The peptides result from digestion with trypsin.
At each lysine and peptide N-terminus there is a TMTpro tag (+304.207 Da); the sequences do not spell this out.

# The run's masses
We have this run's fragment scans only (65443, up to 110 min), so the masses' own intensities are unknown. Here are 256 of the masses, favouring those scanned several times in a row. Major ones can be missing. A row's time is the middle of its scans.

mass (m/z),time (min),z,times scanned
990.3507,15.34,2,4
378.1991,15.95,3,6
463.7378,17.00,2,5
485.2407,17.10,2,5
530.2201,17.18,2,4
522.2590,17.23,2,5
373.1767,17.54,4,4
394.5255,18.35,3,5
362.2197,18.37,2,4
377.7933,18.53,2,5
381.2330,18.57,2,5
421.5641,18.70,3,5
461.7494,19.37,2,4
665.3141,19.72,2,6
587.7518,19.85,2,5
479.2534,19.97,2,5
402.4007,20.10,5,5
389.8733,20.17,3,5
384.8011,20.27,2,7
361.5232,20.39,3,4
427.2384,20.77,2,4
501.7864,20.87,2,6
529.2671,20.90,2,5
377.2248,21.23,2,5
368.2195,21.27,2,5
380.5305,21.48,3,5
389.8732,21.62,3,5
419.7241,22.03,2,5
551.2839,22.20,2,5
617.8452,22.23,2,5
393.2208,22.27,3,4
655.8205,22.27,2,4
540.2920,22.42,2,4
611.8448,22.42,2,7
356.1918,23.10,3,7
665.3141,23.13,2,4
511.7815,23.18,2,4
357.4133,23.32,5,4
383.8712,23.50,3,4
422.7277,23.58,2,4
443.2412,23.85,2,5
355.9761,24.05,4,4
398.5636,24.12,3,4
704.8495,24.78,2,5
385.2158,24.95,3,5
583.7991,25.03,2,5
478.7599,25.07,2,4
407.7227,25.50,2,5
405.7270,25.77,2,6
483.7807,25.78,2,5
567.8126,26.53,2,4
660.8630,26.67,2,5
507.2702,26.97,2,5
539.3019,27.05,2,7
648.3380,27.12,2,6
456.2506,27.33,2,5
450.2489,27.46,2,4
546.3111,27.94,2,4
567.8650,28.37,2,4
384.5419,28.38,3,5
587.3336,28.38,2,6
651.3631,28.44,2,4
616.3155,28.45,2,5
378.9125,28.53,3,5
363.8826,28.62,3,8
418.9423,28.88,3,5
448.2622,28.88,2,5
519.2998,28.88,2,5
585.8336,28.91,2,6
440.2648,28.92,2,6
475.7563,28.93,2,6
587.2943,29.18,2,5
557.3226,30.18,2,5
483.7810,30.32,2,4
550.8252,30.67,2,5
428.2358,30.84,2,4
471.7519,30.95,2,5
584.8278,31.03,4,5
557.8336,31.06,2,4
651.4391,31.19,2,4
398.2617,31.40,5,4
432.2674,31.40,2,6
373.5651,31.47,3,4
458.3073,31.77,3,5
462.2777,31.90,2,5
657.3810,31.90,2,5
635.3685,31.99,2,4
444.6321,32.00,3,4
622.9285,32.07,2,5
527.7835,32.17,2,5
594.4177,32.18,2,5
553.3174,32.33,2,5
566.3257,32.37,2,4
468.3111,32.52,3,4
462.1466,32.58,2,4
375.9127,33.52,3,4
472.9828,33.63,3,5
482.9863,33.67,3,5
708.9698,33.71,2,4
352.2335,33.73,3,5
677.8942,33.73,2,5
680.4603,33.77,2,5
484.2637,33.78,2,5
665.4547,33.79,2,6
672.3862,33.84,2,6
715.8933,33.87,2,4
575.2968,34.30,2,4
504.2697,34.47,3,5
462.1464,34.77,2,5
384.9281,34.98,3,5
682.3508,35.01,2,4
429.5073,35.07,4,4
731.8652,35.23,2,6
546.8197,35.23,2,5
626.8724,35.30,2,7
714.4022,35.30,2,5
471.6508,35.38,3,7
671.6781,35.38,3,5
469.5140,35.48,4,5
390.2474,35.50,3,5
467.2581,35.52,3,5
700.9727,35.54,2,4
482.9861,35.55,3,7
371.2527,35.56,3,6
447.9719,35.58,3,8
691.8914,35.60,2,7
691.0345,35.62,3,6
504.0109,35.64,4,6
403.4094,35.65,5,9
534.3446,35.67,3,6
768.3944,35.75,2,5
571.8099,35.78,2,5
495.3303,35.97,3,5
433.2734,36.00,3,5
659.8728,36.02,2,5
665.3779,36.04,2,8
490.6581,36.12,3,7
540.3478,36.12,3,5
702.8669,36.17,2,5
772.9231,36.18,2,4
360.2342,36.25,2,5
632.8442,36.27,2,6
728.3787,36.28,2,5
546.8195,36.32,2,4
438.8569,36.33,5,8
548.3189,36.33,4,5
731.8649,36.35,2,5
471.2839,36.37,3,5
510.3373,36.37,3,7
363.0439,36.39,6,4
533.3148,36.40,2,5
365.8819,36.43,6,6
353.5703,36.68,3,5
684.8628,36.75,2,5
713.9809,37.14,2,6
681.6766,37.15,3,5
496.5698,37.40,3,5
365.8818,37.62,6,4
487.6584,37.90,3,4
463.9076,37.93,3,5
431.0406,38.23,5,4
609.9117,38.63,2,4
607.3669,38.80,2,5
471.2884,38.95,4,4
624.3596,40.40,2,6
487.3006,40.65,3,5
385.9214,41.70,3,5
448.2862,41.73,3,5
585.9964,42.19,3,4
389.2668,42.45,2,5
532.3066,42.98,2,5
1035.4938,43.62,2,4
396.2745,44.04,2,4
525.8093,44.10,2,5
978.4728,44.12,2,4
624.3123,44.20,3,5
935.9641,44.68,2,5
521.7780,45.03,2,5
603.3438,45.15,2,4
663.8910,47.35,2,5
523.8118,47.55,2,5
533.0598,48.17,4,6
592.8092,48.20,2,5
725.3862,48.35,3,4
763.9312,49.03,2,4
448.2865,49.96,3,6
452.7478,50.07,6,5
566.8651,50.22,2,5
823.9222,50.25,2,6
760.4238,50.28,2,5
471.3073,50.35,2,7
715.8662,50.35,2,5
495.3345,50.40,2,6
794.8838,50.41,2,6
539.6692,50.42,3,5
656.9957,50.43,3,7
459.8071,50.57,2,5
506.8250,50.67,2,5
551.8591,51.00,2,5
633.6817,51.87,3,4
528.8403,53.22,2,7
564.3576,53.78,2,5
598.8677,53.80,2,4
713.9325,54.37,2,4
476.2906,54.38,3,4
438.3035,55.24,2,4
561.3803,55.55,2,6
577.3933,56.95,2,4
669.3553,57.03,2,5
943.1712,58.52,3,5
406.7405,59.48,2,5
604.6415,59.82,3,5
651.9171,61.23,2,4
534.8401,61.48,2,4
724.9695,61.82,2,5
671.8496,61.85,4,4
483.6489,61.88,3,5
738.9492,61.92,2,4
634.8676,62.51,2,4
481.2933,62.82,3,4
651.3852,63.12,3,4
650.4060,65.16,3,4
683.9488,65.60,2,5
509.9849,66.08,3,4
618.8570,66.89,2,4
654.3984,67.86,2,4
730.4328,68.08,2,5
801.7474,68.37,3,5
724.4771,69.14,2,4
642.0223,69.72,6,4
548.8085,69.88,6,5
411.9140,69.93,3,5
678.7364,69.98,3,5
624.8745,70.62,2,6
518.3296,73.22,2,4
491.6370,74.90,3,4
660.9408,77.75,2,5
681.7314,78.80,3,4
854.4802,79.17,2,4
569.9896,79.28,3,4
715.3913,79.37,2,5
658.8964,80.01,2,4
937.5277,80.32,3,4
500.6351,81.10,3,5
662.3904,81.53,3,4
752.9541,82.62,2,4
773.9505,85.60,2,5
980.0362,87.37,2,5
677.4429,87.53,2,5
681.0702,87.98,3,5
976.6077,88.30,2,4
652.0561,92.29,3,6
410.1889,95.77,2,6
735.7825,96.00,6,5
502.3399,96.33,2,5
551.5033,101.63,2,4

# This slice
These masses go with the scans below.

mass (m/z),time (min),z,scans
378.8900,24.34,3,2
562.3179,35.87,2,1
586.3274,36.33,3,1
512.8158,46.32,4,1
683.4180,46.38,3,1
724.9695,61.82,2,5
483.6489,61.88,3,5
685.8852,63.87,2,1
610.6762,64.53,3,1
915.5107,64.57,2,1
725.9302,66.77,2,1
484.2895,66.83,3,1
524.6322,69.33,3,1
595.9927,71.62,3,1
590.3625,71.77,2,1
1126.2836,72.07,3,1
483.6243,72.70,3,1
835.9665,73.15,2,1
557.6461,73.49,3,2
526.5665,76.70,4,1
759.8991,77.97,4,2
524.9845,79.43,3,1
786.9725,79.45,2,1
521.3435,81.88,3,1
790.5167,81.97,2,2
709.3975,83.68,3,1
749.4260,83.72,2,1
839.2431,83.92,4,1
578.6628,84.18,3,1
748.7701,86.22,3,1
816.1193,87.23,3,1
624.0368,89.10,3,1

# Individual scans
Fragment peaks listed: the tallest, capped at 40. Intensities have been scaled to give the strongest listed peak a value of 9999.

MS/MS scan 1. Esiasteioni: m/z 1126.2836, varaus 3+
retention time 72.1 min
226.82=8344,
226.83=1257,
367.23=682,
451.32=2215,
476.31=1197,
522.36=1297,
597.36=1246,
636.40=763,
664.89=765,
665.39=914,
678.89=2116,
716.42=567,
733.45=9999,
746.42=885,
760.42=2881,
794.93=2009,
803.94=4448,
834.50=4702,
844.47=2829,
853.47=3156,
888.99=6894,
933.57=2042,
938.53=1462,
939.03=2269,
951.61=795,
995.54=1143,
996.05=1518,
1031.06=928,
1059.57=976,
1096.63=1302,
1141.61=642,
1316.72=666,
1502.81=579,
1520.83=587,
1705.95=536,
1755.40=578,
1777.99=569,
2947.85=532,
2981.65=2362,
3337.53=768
Labelled peaks: 451.32 y1, 522.36 y2, 636.40 y3, 733.45 y4, 367.23 y4²⁺, 834.50 y5, 933.57 y6, 1096.63 y7, 1316.72 y9, 951.61 b3, 476.31 b3²⁺, 597.36 b5²⁺, 678.89 b6²⁺, 760.42 b7²⁺, 803.94 b8²⁺, 1705.95 b9, 853.47 b9²⁺, 888.99 b10²⁺, 938.53 b11²⁺, 995.54 b12²⁺, 1031.06 b13²⁺, 1059.57 b14²⁺, 716.42 y4-NH3, 1502.81 b7-NH3, 794.93 b8-H2O²⁺, 844.47 b9-H2O²⁺, 939.03 b11²⁺ iso1, 996.05 b12²⁺ iso1
Peptide: VKDQNYYSVAVNAGYYVTPNAK
P(correct): 99%

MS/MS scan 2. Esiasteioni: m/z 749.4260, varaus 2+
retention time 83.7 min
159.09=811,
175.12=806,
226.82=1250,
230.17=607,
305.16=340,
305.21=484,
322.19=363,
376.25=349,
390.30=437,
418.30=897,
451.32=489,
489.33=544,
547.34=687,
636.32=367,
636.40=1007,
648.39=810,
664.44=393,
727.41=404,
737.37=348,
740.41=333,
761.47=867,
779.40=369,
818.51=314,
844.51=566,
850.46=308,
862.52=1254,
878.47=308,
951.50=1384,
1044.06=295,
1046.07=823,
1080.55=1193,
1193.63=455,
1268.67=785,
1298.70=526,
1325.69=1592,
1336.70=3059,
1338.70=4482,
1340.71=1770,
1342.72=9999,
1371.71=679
Labelled peaks: 175.12 y1, 322.19 y2, 636.32 y4, 737.37 y5, 850.46 y6, 951.50 y7, 1080.55 y8, 418.30 b1, 547.34 b2, 648.39 b3, 761.47 b4, 862.52 b5, 305.16 y2-NH3, 844.51 b5-H2O, 390.30 a1, 740.41 precursor-H2O²⁺, 159.09 imm(W), 305.21 intact tag
Peptide: LETLTWQFR
P(correct): 99%

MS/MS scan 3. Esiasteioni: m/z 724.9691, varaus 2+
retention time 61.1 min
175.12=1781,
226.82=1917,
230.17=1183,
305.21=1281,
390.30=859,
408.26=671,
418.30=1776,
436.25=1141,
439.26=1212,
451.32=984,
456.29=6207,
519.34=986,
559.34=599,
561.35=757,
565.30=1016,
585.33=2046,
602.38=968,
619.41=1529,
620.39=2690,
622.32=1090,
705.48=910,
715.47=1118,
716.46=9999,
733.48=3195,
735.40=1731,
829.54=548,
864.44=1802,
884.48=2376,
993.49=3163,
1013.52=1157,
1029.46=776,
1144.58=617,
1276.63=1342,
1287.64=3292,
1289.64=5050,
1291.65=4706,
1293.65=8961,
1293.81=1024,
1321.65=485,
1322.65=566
Labelled peaks: 451.32 y1, 619.41 y3, 716.46 y4, 829.54 y5, 418.30 b1, 519.34 b2, 620.39 b3, 733.48 b4, 602.38 b3-H2O, 715.47 b4-H2O, 390.30 a1, 705.48 a4, 305.21 intact tag
Peptide: ITTLPPAK
P(correct): 99%
Probable co-eluting peptide: MEGIEEPLAR (2+), giving 175.12 y1, 456.29 y4, 565.30 b2, 585.33 y5, 622.32 b3, 735.40 b4, 864.44 b5, 884.48 y8, 993.49 b6, 1013.52 y9

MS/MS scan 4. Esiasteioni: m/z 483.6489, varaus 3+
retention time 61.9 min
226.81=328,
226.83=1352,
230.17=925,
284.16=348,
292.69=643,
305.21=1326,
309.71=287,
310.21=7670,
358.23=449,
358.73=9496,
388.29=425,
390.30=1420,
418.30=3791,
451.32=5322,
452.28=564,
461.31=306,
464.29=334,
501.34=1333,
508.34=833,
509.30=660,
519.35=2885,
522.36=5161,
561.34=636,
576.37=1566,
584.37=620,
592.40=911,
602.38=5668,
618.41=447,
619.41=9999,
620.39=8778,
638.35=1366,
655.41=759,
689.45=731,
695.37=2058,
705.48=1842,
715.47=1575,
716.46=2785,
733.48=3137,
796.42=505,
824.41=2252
The same neutral mass as scan 3, in a different charge state. Shared peaks include that scan's b1, b2, b3, b4, y1, y3 and y4.
Labelled peaks: 451.32 y1, 522.36 y2, 619.41 y3, 310.21 y3²⁺, 716.46 y4, 358.73 y4²⁺, 418.30 b1, 519.35 b2, 620.39 b3, 733.48 b4, 501.34 b2-H2O, 602.38 b3-H2O, 715.47 b4-H2O, 390.30 a1, 592.40 a3, 705.48 a4, 305.21 intact tag
Peptide: ITTLPPAK
P(correct): 99%

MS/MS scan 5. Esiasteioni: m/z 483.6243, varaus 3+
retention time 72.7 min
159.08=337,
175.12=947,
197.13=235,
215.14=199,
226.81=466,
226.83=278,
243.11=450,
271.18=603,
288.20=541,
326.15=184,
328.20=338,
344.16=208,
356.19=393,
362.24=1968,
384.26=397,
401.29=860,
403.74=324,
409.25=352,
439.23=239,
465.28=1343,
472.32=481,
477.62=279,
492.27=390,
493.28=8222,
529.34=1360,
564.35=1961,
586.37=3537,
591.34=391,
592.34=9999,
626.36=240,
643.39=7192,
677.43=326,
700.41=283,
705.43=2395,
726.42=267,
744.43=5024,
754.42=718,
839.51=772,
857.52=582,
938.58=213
Labelled peaks: 175.12 y1, 288.20 y2, 401.29 y3, 472.32 y4, 529.34 y5, 586.37 y6, 643.39 y7, 744.43 y8, 857.52 y9, 362.24 b1, 493.28 b2, 592.34 b3, 705.43 b4, 271.18 y2-NH3, 384.26 y3-NH3, 626.36 y7-NH3, 726.42 y8-H2O, 839.51 y9-H2O, 938.58 y10-H2O, 465.28 a2, 564.35 a3, 677.43 a4, 477.62 precursor-H2O³⁺, 159.08 int. TG, 197.13 int. LT-H2O, 215.14 int. LT, 243.11 int. GGGA
Peptide: GMVLTGGGALLR
P(correct): 99%

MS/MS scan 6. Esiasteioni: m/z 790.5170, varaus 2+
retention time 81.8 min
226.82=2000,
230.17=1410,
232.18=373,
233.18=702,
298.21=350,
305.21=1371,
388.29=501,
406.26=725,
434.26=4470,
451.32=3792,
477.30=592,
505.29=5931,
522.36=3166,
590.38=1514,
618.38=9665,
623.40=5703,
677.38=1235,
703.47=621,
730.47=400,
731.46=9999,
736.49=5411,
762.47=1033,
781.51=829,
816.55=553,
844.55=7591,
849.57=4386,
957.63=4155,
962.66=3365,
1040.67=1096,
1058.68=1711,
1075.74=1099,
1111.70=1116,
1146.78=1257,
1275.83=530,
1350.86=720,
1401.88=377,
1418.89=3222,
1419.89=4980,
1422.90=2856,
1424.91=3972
Labelled peaks: 451.32 y1, 522.36 y2, 623.40 y3, 736.49 y4, 849.57 y5, 962.66 y6, 1075.74 y7, 1146.78 y8, 434.26 b1, 505.29 b2, 618.38 b3, 731.46 b4, 844.55 b5, 957.63 b6, 1058.68 b7, 1040.67 b7-H2O, 1111.70 b8-H2O, 406.26 a1, 477.30 a2, 590.38 a3, 703.47 a4, 816.55 a5, 781.51 precursor-H2O²⁺, 298.21 int. AII, 305.21 intact tag
Peptide: EAIIILTAK
P(correct): 99%

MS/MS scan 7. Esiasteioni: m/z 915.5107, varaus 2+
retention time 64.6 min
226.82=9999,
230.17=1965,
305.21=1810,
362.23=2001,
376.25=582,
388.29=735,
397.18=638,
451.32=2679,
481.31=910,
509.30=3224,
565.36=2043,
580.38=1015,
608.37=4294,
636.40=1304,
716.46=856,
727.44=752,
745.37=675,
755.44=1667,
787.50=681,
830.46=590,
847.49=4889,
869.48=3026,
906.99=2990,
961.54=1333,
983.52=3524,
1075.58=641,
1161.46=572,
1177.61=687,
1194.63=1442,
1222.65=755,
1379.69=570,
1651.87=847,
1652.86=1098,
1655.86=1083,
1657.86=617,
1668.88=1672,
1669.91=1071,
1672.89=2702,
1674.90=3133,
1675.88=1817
Labelled peaks: 451.32 y1, 565.36 y2, 636.40 y3, 847.49 y5, 961.54 y6, 1075.58 y7, 1222.65 y8, 362.23 b1, 509.30 b2, 608.37 b3, 755.44 b4, 869.48 b5, 983.52 b6, 1194.63 b8, 1379.69 b10, 830.46 y5-NH3, 481.31 a2, 580.38 a3, 727.44 a4, 906.99 precursor-NH3²⁺, 397.18 int. NPNA, 305.21 intact tag
Peptide: GFVFNNPNANK
P(correct): 99%

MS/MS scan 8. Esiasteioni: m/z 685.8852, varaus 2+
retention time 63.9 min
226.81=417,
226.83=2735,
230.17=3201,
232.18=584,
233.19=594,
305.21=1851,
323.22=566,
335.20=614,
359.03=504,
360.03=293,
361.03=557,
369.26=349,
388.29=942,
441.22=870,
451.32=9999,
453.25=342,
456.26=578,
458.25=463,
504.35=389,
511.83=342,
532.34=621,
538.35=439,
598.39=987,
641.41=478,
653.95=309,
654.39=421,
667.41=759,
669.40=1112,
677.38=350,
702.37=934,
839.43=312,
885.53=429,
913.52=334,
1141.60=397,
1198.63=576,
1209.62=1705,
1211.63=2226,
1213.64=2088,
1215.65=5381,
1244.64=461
Labelled peaks: 458.25 y3, 702.37 y5, 839.43 y6, 532.34 b3, 669.40 b4, 335.20 b4²⁺, 913.52 b6, 441.22 y3-NH3, 504.35 a3, 641.41 a4, 885.53 a6, 677.38 precursor-NH3²⁺, 305.21 intact tag
Peptide: GGLHPFPWR
P(correct): 90%

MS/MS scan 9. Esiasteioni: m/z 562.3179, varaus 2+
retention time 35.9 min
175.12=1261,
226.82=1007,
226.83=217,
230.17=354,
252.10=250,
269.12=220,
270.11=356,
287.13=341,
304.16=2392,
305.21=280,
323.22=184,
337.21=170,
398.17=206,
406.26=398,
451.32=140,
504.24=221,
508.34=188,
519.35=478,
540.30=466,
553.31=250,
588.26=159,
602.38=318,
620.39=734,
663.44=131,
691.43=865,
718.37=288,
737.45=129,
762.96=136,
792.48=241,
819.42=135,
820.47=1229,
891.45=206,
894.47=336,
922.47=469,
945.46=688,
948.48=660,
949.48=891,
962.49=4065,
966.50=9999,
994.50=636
Labelled peaks: 175.12 y1, 304.16 y2, 504.24 y4, 718.37 y6, 406.26 b1, 519.35 b2, 620.39 b3, 691.43 b4, 820.47 b5, 287.13 y2-NH3, 588.26 y5-NH3, 602.38 b3-H2O, 663.44 a4, 792.48 a5, 553.31 precursor-H2O²⁺, 305.21 intact tag
Peptide: TLTAEER
P(correct): 99%

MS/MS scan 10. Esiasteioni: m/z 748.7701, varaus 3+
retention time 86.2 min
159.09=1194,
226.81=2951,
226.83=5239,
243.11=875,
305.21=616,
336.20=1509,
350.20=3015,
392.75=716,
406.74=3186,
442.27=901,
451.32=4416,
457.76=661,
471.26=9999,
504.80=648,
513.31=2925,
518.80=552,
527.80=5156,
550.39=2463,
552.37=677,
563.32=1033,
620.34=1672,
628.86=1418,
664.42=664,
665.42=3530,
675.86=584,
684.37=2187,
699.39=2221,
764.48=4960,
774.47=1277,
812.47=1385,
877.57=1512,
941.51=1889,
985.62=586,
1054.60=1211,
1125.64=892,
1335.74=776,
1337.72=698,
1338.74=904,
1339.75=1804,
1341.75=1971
Labelled peaks: 451.32 y1, 550.39 y2, 665.42 y3, 764.48 y4, 877.57 y5, 442.27 b1, 513.31 b2, 699.39 b3, 350.20 b3²⁺, 812.47 b4, 406.74 b4²⁺, 941.51 b5, 471.26 b5²⁺, 1054.60 b6, 527.80 b6²⁺, 1125.64 b7, 563.32 b7²⁺, 620.34 b8²⁺, 684.37 b9²⁺, 518.80 b6-H2O²⁺, 675.86 b9-NH3²⁺, 243.11 int. NQ, 159.09 imm(W), 305.21 intact tag
Peptide: HAWLELANQIVDVK
P(correct): 99%

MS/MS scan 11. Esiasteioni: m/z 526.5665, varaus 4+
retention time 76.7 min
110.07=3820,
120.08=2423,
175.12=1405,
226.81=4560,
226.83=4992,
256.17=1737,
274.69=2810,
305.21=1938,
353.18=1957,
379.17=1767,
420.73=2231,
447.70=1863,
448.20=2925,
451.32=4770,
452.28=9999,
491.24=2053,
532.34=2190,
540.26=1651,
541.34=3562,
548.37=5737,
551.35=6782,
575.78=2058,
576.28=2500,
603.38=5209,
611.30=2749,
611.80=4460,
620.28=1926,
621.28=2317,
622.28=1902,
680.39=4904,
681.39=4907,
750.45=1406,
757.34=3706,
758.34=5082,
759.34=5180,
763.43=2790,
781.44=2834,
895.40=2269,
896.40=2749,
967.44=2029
Labelled peaks: 451.32 y1, 548.37 y2, 274.69 y2²⁺, 532.34 b3, 603.38 b4, 750.45 b5, 120.08 imm(F), 305.21 intact tag
Peptide: GGIAFATPPGTPLAPK
P(correct): 90%
Probable co-eluting peptide: FVETVAALAHHEGMGAR (4+), giving 175.12 y1, 491.24 y5, 551.35 b2, 620.28 y6, 680.39 b3, 757.34 y7, 781.44 b4

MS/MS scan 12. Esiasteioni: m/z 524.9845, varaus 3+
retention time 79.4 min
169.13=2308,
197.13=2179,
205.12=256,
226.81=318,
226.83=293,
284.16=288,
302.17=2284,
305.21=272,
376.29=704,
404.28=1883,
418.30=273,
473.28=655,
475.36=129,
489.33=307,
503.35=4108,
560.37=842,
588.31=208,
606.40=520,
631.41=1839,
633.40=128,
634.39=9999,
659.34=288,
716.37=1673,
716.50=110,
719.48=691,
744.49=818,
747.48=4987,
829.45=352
Labelled peaks: 473.28 y4, 588.31 y5, 659.34 y6, 716.37 y7, 829.45 y8, 418.30 b1, 489.33 b2, 560.37 b3, 631.41 b4, 744.49 b5, 716.50 a5, 305.21 intact tag
Peptide: LAAALIGADGQIR
P(correct): 99%

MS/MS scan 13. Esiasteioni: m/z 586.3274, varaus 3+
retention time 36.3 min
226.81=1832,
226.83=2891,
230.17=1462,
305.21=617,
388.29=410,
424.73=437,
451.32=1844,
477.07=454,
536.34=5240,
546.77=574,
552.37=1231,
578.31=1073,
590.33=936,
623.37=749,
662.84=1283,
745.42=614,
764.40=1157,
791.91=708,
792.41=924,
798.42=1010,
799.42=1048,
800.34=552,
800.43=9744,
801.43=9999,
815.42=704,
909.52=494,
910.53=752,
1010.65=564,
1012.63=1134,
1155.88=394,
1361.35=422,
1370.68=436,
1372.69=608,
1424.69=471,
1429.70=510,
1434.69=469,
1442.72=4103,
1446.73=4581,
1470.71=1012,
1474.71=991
Labelled peaks: 451.32 y1, 552.37 y2, 909.52 y5, 590.33 y7²⁺, 578.31 b3, 424.73 b5²⁺, 546.77 b7²⁺, 305.21 intact tag
Peptide: GSQ(deam)NRDEITK
P(correct): 75%

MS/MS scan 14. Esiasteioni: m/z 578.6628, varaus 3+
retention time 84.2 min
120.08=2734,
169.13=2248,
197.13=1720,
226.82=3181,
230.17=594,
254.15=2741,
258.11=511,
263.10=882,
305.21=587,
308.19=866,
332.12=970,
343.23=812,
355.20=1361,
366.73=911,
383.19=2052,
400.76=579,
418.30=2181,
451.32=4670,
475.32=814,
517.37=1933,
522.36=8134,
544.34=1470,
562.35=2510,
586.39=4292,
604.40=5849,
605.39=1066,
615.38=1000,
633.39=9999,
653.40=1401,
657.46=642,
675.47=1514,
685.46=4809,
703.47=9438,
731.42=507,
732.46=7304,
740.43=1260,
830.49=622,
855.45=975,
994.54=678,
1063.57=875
Labelled peaks: 451.32 y1, 522.36 y2, 653.40 y3, 740.43 y4, 855.45 y5, 475.32 b2, 562.35 b3, 633.39 b4, 732.46 b5, 994.54 b7, 544.34 b3-H2O, 615.38 b4-H2O, 1063.57 b8-H2O, 605.39 a4, 263.10 int. FD, 120.08 imm(F), 305.21 intact tag
Peptide: GLSAVFDSMAK
P(correct): 98%

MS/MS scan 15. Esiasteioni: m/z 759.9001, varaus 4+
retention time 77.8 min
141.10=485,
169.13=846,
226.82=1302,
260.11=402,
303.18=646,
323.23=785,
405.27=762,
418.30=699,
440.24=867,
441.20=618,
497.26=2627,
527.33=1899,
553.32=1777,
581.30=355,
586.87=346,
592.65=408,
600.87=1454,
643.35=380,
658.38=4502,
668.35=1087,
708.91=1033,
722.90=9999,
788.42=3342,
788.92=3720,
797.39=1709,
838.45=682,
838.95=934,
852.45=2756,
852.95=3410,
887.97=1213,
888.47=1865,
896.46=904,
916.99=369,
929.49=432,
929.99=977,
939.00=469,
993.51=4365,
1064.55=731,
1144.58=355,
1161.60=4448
Labelled peaks: none
Peptide: unassigned

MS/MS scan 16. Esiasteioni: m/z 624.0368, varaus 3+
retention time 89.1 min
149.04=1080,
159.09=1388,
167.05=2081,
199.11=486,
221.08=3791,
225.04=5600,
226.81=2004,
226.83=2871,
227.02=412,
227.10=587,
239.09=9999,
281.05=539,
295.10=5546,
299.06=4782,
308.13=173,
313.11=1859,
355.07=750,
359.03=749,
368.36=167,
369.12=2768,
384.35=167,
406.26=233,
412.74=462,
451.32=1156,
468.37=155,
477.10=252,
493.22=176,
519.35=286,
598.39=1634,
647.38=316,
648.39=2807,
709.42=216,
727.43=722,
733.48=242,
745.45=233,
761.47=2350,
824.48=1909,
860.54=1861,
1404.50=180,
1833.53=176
Labelled peaks: 451.32 y1, 598.39 y2, 727.43 y3, 824.48 y4, 412.74 y4²⁺, 406.26 b1, 519.35 b2, 648.39 b3, 761.47 b4, 860.54 b5, 709.42 y3-H2O, 733.48 a4, 159.09 imm(W)
Peptide: TLEIVWPEFK
P(correct): 99%

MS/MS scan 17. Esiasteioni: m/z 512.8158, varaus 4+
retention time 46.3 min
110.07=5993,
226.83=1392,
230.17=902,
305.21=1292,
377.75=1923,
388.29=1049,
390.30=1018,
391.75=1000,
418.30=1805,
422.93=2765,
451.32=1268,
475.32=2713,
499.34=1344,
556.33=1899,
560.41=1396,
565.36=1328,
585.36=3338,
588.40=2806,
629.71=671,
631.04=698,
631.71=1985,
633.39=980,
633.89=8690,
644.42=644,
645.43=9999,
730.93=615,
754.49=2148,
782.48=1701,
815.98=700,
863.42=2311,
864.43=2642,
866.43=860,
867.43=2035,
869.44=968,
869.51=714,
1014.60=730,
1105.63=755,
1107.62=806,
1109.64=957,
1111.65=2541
Labelled peaks: 451.32 y1, 565.36 y2, 499.34 y3²⁺, 585.36 y5²⁺, 633.89 y6²⁺, 422.93 y6³⁺, 730.93 y8²⁺, 815.98 y10²⁺, 418.30 b1, 475.32 b2, 588.40 b3, 645.43 b4, 782.48 b5, 391.75 b5²⁺, 390.30 a1, 560.41 a3, 754.49 a5, 110.07 imm(H), 305.21 intact tag
Peptide: IGIGHPGDKNK
P(correct): 99%

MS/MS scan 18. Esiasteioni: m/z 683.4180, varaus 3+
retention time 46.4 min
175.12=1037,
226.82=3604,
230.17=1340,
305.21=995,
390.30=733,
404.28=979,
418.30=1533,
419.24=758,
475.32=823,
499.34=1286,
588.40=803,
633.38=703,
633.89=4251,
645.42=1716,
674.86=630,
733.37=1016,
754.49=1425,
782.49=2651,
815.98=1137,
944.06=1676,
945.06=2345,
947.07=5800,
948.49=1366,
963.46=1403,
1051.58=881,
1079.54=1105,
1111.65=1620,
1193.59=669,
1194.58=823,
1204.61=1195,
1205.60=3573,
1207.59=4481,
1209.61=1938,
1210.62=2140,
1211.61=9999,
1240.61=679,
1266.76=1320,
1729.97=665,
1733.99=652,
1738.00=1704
Same neutral mass as scan 17, in a different charge state and at about the same time. Recurring here: scan 17's b1, b2, b3, b4, b5, y3²⁺, y6²⁺ and y10²⁺.
Labelled peaks: 499.34 y3²⁺, 1266.76 y6, 633.89 y6²⁺, 815.98 y10²⁺, 418.30 b1, 475.32 b2, 588.40 b3, 645.42 b4, 782.49 b5, 1051.58 b8, 390.30 a1, 754.49 a5, 305.21 intact tag
Peptide: IGIGHPGDKNK
P(correct): 99%
Probable co-eluting peptide: VTEQGEMIR (2+), giving 175.12 y1, 419.24 y3, 733.37 y6, 948.49 b6, 963.46 y8, 1079.54 b7

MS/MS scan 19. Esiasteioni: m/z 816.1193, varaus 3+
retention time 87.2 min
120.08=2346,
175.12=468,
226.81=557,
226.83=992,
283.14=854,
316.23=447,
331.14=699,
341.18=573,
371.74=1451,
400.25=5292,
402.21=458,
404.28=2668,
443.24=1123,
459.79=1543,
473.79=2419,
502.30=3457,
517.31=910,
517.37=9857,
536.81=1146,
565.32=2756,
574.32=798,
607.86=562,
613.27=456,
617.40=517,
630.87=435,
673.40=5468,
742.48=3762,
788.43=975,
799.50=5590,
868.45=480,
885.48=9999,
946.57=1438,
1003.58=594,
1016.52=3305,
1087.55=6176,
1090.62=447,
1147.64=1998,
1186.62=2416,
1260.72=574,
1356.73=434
Labelled peaks: 175.12 y1, 517.31 y4, 673.40 y6, 788.43 y7, 885.48 y8, 443.24 y8²⁺, 1016.52 y9, 1087.55 y10, 1186.62 y11, 1356.73 y13, 404.28 b1, 517.37 b2, 742.48 b4, 799.50 b5, 946.57 b6, 1003.58 b7, 1090.62 b8, 1147.64 b9, 1260.72 b10, 868.45 y8-NH3, 283.14 int. PQG, 120.08 imm(F)
Peptide: VLPQGFGSGLVAMPDGVLQTR
P(correct): 99%

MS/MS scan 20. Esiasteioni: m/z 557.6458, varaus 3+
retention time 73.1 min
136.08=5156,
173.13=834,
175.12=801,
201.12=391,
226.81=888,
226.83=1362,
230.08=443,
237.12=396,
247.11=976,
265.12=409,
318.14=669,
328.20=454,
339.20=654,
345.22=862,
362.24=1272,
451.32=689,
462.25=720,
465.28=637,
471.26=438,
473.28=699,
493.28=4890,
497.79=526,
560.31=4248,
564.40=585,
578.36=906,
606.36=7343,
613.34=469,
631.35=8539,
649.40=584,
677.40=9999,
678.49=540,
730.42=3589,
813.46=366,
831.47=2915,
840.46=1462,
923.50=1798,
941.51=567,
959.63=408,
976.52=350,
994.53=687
Labelled peaks: 175.12 y1, 345.22 y3, 473.28 y4, 560.31 y5, 631.35 y6, 730.42 y7, 831.47 y8, 994.53 y9, 362.24 b1, 493.28 b2, 606.36 b3, 677.40 b4, 840.46 b5, 941.51 b6, 328.20 y3-NH3, 613.34 y6-H2O, 813.46 y8-H2O, 976.52 y9-H2O, 923.50 b6-H2O, 465.28 a2, 578.36 a3, 649.40 a4, 173.13 int. TV-CO, 201.12 int. TV, 237.12 int. YT-CO, 247.11 int. YT-H2O, 265.12 int. YT, 136.08 imm(Y)
Peptide: GMLAYTVASQGLR
P(correct): 99%

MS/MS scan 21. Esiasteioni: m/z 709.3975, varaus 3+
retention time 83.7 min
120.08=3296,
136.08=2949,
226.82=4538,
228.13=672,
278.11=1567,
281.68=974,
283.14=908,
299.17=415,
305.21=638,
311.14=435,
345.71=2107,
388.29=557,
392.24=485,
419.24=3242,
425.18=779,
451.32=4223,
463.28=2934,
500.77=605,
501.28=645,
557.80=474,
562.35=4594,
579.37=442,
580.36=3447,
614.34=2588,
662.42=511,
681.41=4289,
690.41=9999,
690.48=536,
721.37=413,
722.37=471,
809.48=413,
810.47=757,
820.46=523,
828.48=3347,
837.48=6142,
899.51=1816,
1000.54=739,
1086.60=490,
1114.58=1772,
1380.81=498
Labelled peaks: 451.32 y1, 580.36 y2, 681.41 y3, 828.48 y4, 899.51 y5, 392.24 b1, 463.28 b2, 562.35 b3, 690.41 b4, 837.48 b5, 1000.54 b6, 1114.58 b7, 281.68 y2-H2O²⁺, 810.47 y4-H2O, 662.42 a4, 809.48 a5, 228.13 int. VQ, 278.11 int. YN, 283.14 int. FY-CO, 299.17 int. AVQ, 311.14 int. FY, 425.18 int. FYN, 120.08 imm(F), 136.08 imm(Y), 305.21 intact tag
Peptide: SAVQFYNLAFTEK
P(correct): 99%

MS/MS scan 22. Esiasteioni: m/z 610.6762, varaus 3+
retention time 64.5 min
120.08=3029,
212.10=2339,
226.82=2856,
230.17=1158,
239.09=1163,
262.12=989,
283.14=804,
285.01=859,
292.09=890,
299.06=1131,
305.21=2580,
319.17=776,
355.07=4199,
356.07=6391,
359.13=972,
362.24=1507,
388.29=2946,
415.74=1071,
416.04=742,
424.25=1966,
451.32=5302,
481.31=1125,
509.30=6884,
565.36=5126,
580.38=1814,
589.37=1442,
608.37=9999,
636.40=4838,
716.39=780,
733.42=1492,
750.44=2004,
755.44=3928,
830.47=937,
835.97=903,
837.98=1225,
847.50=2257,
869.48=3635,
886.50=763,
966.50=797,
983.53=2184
Same neutral mass as scan 7, at another charge and at about the same time. The peaks in common include scan 7's b3, b4, b5, b6, y1, y2, y3 and y5.
Labelled peaks: 451.32 y1, 565.36 y2, 636.40 y3, 750.44 y4, 847.50 y5, 424.25 y5²⁺, 362.24 b1, 509.30 b2, 608.37 b3, 755.44 b4, 869.48 b5, 983.53 b6, 733.42 y4-NH3, 830.47 y5-NH3, 415.74 y5-NH3²⁺, 966.50 b6-NH3, 481.31 a2, 580.38 a3, 212.10 int. NP, 262.12 int. FN, 283.14 int. PNA, 120.08 imm(F), 305.21 intact tag
Peptide: GFVFNNPNANK
P(correct): 99%

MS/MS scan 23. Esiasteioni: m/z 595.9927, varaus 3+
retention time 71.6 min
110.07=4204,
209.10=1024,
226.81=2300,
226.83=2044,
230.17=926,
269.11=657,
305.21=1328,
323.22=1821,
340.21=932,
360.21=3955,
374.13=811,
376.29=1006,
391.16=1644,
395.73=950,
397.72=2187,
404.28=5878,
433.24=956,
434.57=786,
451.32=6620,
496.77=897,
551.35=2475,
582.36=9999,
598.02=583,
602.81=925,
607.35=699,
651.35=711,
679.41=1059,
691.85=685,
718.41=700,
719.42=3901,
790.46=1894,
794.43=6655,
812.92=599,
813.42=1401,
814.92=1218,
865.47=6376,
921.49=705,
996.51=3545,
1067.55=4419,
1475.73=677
Labelled peaks: 451.32 y1, 582.36 y2, 719.42 y3, 360.21 y3²⁺, 790.46 y4, 395.73 y4²⁺, 921.49 y5, 496.77 y6²⁺, 691.85 y9²⁺, 404.28 b1, 551.35 b2, 679.41 b3, 794.43 b4, 865.47 b5, 996.51 b6, 1067.55 b7, 602.81 b8²⁺, 376.29 a1, 209.10 int. AH, 269.11 int. HM, 391.16 int. FQD, 110.07 imm(H), 305.21 intact tag
Peptide: VFQDAMAHMK
P(correct): 99%

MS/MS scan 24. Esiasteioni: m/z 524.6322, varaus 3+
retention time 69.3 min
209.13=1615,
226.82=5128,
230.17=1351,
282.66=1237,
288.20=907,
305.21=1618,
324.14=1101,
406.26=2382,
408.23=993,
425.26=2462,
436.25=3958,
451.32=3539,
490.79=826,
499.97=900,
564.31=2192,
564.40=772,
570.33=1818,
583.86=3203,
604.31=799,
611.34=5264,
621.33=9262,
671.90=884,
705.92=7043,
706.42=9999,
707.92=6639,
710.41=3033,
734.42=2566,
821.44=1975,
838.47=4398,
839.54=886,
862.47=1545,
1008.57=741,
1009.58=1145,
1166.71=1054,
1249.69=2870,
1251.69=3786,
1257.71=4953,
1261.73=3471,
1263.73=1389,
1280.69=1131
Labelled peaks: 288.20 y2, 425.26 y3, 611.34 y4, 710.41 y5, 838.47 y6, 1008.57 y8, 436.25 b1, 564.31 b2, 621.33 b3, 734.42 b4, 862.47 b5, 408.23 y3-NH3, 821.44 y6-NH3, 604.31 b3-NH3, 706.42 a4, 305.21 intact tag
Peptide: MQGIQVWHLR
P(correct): 99%

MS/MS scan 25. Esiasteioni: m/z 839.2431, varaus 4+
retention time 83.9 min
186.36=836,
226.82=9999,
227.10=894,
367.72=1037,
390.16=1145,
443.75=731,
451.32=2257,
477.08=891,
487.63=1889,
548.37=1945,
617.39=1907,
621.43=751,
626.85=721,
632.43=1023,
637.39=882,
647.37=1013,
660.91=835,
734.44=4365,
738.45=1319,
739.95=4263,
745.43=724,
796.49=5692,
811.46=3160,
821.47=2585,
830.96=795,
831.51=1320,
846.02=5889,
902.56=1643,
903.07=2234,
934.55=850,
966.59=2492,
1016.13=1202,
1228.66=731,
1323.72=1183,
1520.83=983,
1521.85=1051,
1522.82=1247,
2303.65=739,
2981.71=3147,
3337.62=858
Labelled peaks: 451.32 y1, 637.39 y3, 734.44 y4, 367.72 y4²⁺, 821.47 y5, 934.55 y6, 1323.72 y9, 617.39 b6²⁺, 660.91 b7²⁺, 739.95 b9²⁺, 796.49 b10²⁺, 846.02 b11²⁺, 902.56 b12²⁺, 966.59 b13²⁺, 1016.13 b14²⁺, 227.10 int. PE, 390.16 int. PEY, 903.07 b12²⁺ iso1
Peptide: NKPATLSTGLVIQVPEYLSPGEK
P(correct): 99%

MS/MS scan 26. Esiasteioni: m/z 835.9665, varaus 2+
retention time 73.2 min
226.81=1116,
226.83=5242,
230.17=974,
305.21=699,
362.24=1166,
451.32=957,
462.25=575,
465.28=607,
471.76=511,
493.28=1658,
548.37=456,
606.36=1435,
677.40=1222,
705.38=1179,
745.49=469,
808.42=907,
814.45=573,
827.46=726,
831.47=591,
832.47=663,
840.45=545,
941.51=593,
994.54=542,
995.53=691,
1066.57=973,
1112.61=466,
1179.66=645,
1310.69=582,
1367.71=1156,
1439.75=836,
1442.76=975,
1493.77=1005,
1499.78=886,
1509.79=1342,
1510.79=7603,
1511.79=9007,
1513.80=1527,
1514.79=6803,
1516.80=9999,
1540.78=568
The same neutral mass as scan 20, at another charge and at about the same time. Shared peaks include that scan's b1, b2, b3, b4, b5, b6, y8 and y9.
Labelled peaks: 831.47 y8, 994.54 y9, 362.24 b1, 493.28 b2, 606.36 b3, 677.40 b4, 840.45 b5, 941.51 b6, 814.45 y8-NH3, 465.28 a2, 827.46 precursor-NH3²⁺, 305.21 intact tag
Peptide: GMLAYTVASQGLR
P(correct): 90%

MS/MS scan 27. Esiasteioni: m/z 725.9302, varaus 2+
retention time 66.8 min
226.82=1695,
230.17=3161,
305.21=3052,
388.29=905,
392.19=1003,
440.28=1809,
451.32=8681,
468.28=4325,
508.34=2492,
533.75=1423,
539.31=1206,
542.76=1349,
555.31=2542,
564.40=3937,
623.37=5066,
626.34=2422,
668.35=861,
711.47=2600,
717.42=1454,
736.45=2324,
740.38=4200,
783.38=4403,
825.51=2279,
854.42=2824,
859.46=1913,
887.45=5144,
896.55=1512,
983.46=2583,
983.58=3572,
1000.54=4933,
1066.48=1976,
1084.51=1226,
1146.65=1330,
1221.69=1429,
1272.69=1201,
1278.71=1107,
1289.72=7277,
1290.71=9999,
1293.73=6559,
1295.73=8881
Labelled peaks: 451.32 y1, 564.40 y2, 711.47 y3, 825.51 y4, 896.55 y5, 983.58 y6, 468.28 b1, 555.31 b2, 626.34 b3, 740.38 b4, 887.45 b5, 1000.54 b6, 440.28 a1, 859.46 a5, 717.42 precursor-NH3²⁺, 305.21 intact tag
Peptide: YSANFLK
P(correct): 99%

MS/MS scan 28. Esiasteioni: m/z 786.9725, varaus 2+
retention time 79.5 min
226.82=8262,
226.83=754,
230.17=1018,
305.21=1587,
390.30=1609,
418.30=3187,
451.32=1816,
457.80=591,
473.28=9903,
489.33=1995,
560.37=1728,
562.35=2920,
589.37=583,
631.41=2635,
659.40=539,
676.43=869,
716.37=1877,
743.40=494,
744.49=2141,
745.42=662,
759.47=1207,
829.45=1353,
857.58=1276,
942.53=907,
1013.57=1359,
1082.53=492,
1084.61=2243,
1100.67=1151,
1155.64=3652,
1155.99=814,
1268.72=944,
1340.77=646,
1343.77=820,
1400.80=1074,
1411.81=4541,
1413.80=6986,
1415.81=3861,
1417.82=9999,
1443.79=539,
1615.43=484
Same neutral mass as scan 12, in a different charge state and at about the same time. The peaks in common include that scan's b1, b2, b3, b4, b5, y4, y7 and y8.
Labelled peaks: 473.28 y4, 716.37 y7, 829.45 y8, 942.53 y9, 1013.57 y10, 1084.61 y11, 1155.64 y12, 418.30 b1, 489.33 b2, 560.37 b3, 631.41 b4, 744.49 b5, 857.58 b6, 1100.67 b9, 1268.72 b11-NH3, 390.30 a1, 305.21 intact tag
Peptide: LAAALIGADGQIR
P(correct): 99%

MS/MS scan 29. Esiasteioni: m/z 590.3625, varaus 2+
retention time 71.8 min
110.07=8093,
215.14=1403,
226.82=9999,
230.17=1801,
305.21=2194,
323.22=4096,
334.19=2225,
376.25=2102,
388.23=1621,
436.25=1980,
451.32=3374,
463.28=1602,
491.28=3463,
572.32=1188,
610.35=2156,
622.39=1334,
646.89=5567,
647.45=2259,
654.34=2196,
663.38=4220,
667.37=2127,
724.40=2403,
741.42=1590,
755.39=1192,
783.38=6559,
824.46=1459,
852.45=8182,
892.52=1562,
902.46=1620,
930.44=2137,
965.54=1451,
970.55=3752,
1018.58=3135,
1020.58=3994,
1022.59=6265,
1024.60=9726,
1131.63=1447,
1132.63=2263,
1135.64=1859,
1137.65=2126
Labelled peaks: 622.39 b3, 892.52 b6, 305.21 intact tag
Peptide: GFLAQALR
P(correct): 90%

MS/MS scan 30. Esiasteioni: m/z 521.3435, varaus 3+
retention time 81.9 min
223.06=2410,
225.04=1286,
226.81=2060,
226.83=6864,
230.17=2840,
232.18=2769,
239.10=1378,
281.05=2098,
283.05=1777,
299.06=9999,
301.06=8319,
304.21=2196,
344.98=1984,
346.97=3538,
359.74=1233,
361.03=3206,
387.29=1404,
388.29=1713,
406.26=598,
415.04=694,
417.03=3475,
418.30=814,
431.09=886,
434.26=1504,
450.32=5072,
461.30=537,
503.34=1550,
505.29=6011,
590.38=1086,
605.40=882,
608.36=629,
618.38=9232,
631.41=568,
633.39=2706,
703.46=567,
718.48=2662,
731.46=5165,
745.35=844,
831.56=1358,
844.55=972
Compared with scan 6, the neutral mass is about 18.01 Da lighter. Shared peaks include scan 6's b1, b2, b3, b4 and b5. Shifted by that mass: that scan's y3 to 605.40, y4 to 718.48, y5 to 831.56.
Labelled peaks: 605.40 y3, 718.48 y4, 359.74 y4²⁺, 831.56 y5, 434.26 b1, 505.29 b2, 618.38 b3, 731.46 b4, 844.55 b5, 406.26 a1, 590.38 a3, 703.46 a4
Peptide: EAIIILT(-h2o)AK
P(correct): 85%

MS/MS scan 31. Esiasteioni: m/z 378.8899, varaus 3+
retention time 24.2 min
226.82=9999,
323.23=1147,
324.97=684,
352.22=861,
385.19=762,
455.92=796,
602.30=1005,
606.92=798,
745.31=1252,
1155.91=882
Labelled peaks: none
Peptide: unassigned

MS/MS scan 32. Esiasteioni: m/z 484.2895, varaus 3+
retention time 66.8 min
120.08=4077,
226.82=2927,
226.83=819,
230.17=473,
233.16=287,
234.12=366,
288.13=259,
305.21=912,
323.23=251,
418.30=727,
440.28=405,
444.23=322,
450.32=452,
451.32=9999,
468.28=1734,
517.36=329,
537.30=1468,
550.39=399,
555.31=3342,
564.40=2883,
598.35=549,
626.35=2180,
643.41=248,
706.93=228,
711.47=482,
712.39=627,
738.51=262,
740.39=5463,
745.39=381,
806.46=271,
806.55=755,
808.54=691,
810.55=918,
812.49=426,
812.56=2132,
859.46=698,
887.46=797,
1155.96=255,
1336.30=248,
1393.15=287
Same neutral mass as scan 27, in a different charge state and at about the same time. The peaks in common include scan 27's b1, b2, b3, b4, b5, y1, y2 and y3.
Labelled peaks: 451.32 y1, 564.40 y2, 711.47 y3, 468.28 b1, 555.31 b2, 626.35 b3, 740.39 b4, 887.46 b5, 537.30 b2-H2O, 440.28 a1, 598.35 a3, 712.39 a4, 859.46 a5, 120.08 imm(F), 305.21 intact tag
Peptide: YSANFLK
P(correct): 99%

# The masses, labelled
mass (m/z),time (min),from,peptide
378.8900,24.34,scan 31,no label
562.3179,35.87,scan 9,TLTAEER
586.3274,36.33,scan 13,GSQ(deam)NRDEITK (uncertain)
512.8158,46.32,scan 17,IGIGHPGDKNK
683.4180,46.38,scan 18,IGIGHPGDKNK
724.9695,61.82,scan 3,ITTLPPAK
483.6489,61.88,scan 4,ITTLPPAK
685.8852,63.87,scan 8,GGLHPFPWR
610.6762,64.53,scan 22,GFVFNNPNANK
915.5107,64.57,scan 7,GFVFNNPNANK
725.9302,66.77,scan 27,YSANFLK
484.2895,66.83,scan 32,YSANFLK
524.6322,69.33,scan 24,MQGIQVWHLR
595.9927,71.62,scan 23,VFQDAMAHMK
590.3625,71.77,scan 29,GFLAQALR
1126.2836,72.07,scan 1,VKDQNYYSVAVNAGYYVTPNAK
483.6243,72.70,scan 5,GMVLTGGGALLR
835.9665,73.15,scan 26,GMLAYTVASQGLR
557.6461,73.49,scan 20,GMLAYTVASQGLR
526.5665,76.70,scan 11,GGIAFATPPGTPLAPK
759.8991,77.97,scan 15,no label
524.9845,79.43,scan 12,LAAALIGADGQIR
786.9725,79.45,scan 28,LAAALIGADGQIR
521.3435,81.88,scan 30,EAIIILT(-h2o)AK
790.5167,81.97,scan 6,EAIIILTAK
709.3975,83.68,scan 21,SAVQFYNLAFTEK
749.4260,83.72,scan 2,LETLTWQFR
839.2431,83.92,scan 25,NKPATLSTGLVIQVPEYLSPGEK
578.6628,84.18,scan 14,GLSAVFDSMAK
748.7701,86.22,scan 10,HAWLELANQIVDVK
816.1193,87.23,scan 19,VLPQGFGSGLVAMPDGVLQTR
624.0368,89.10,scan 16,TLEIVWPEFK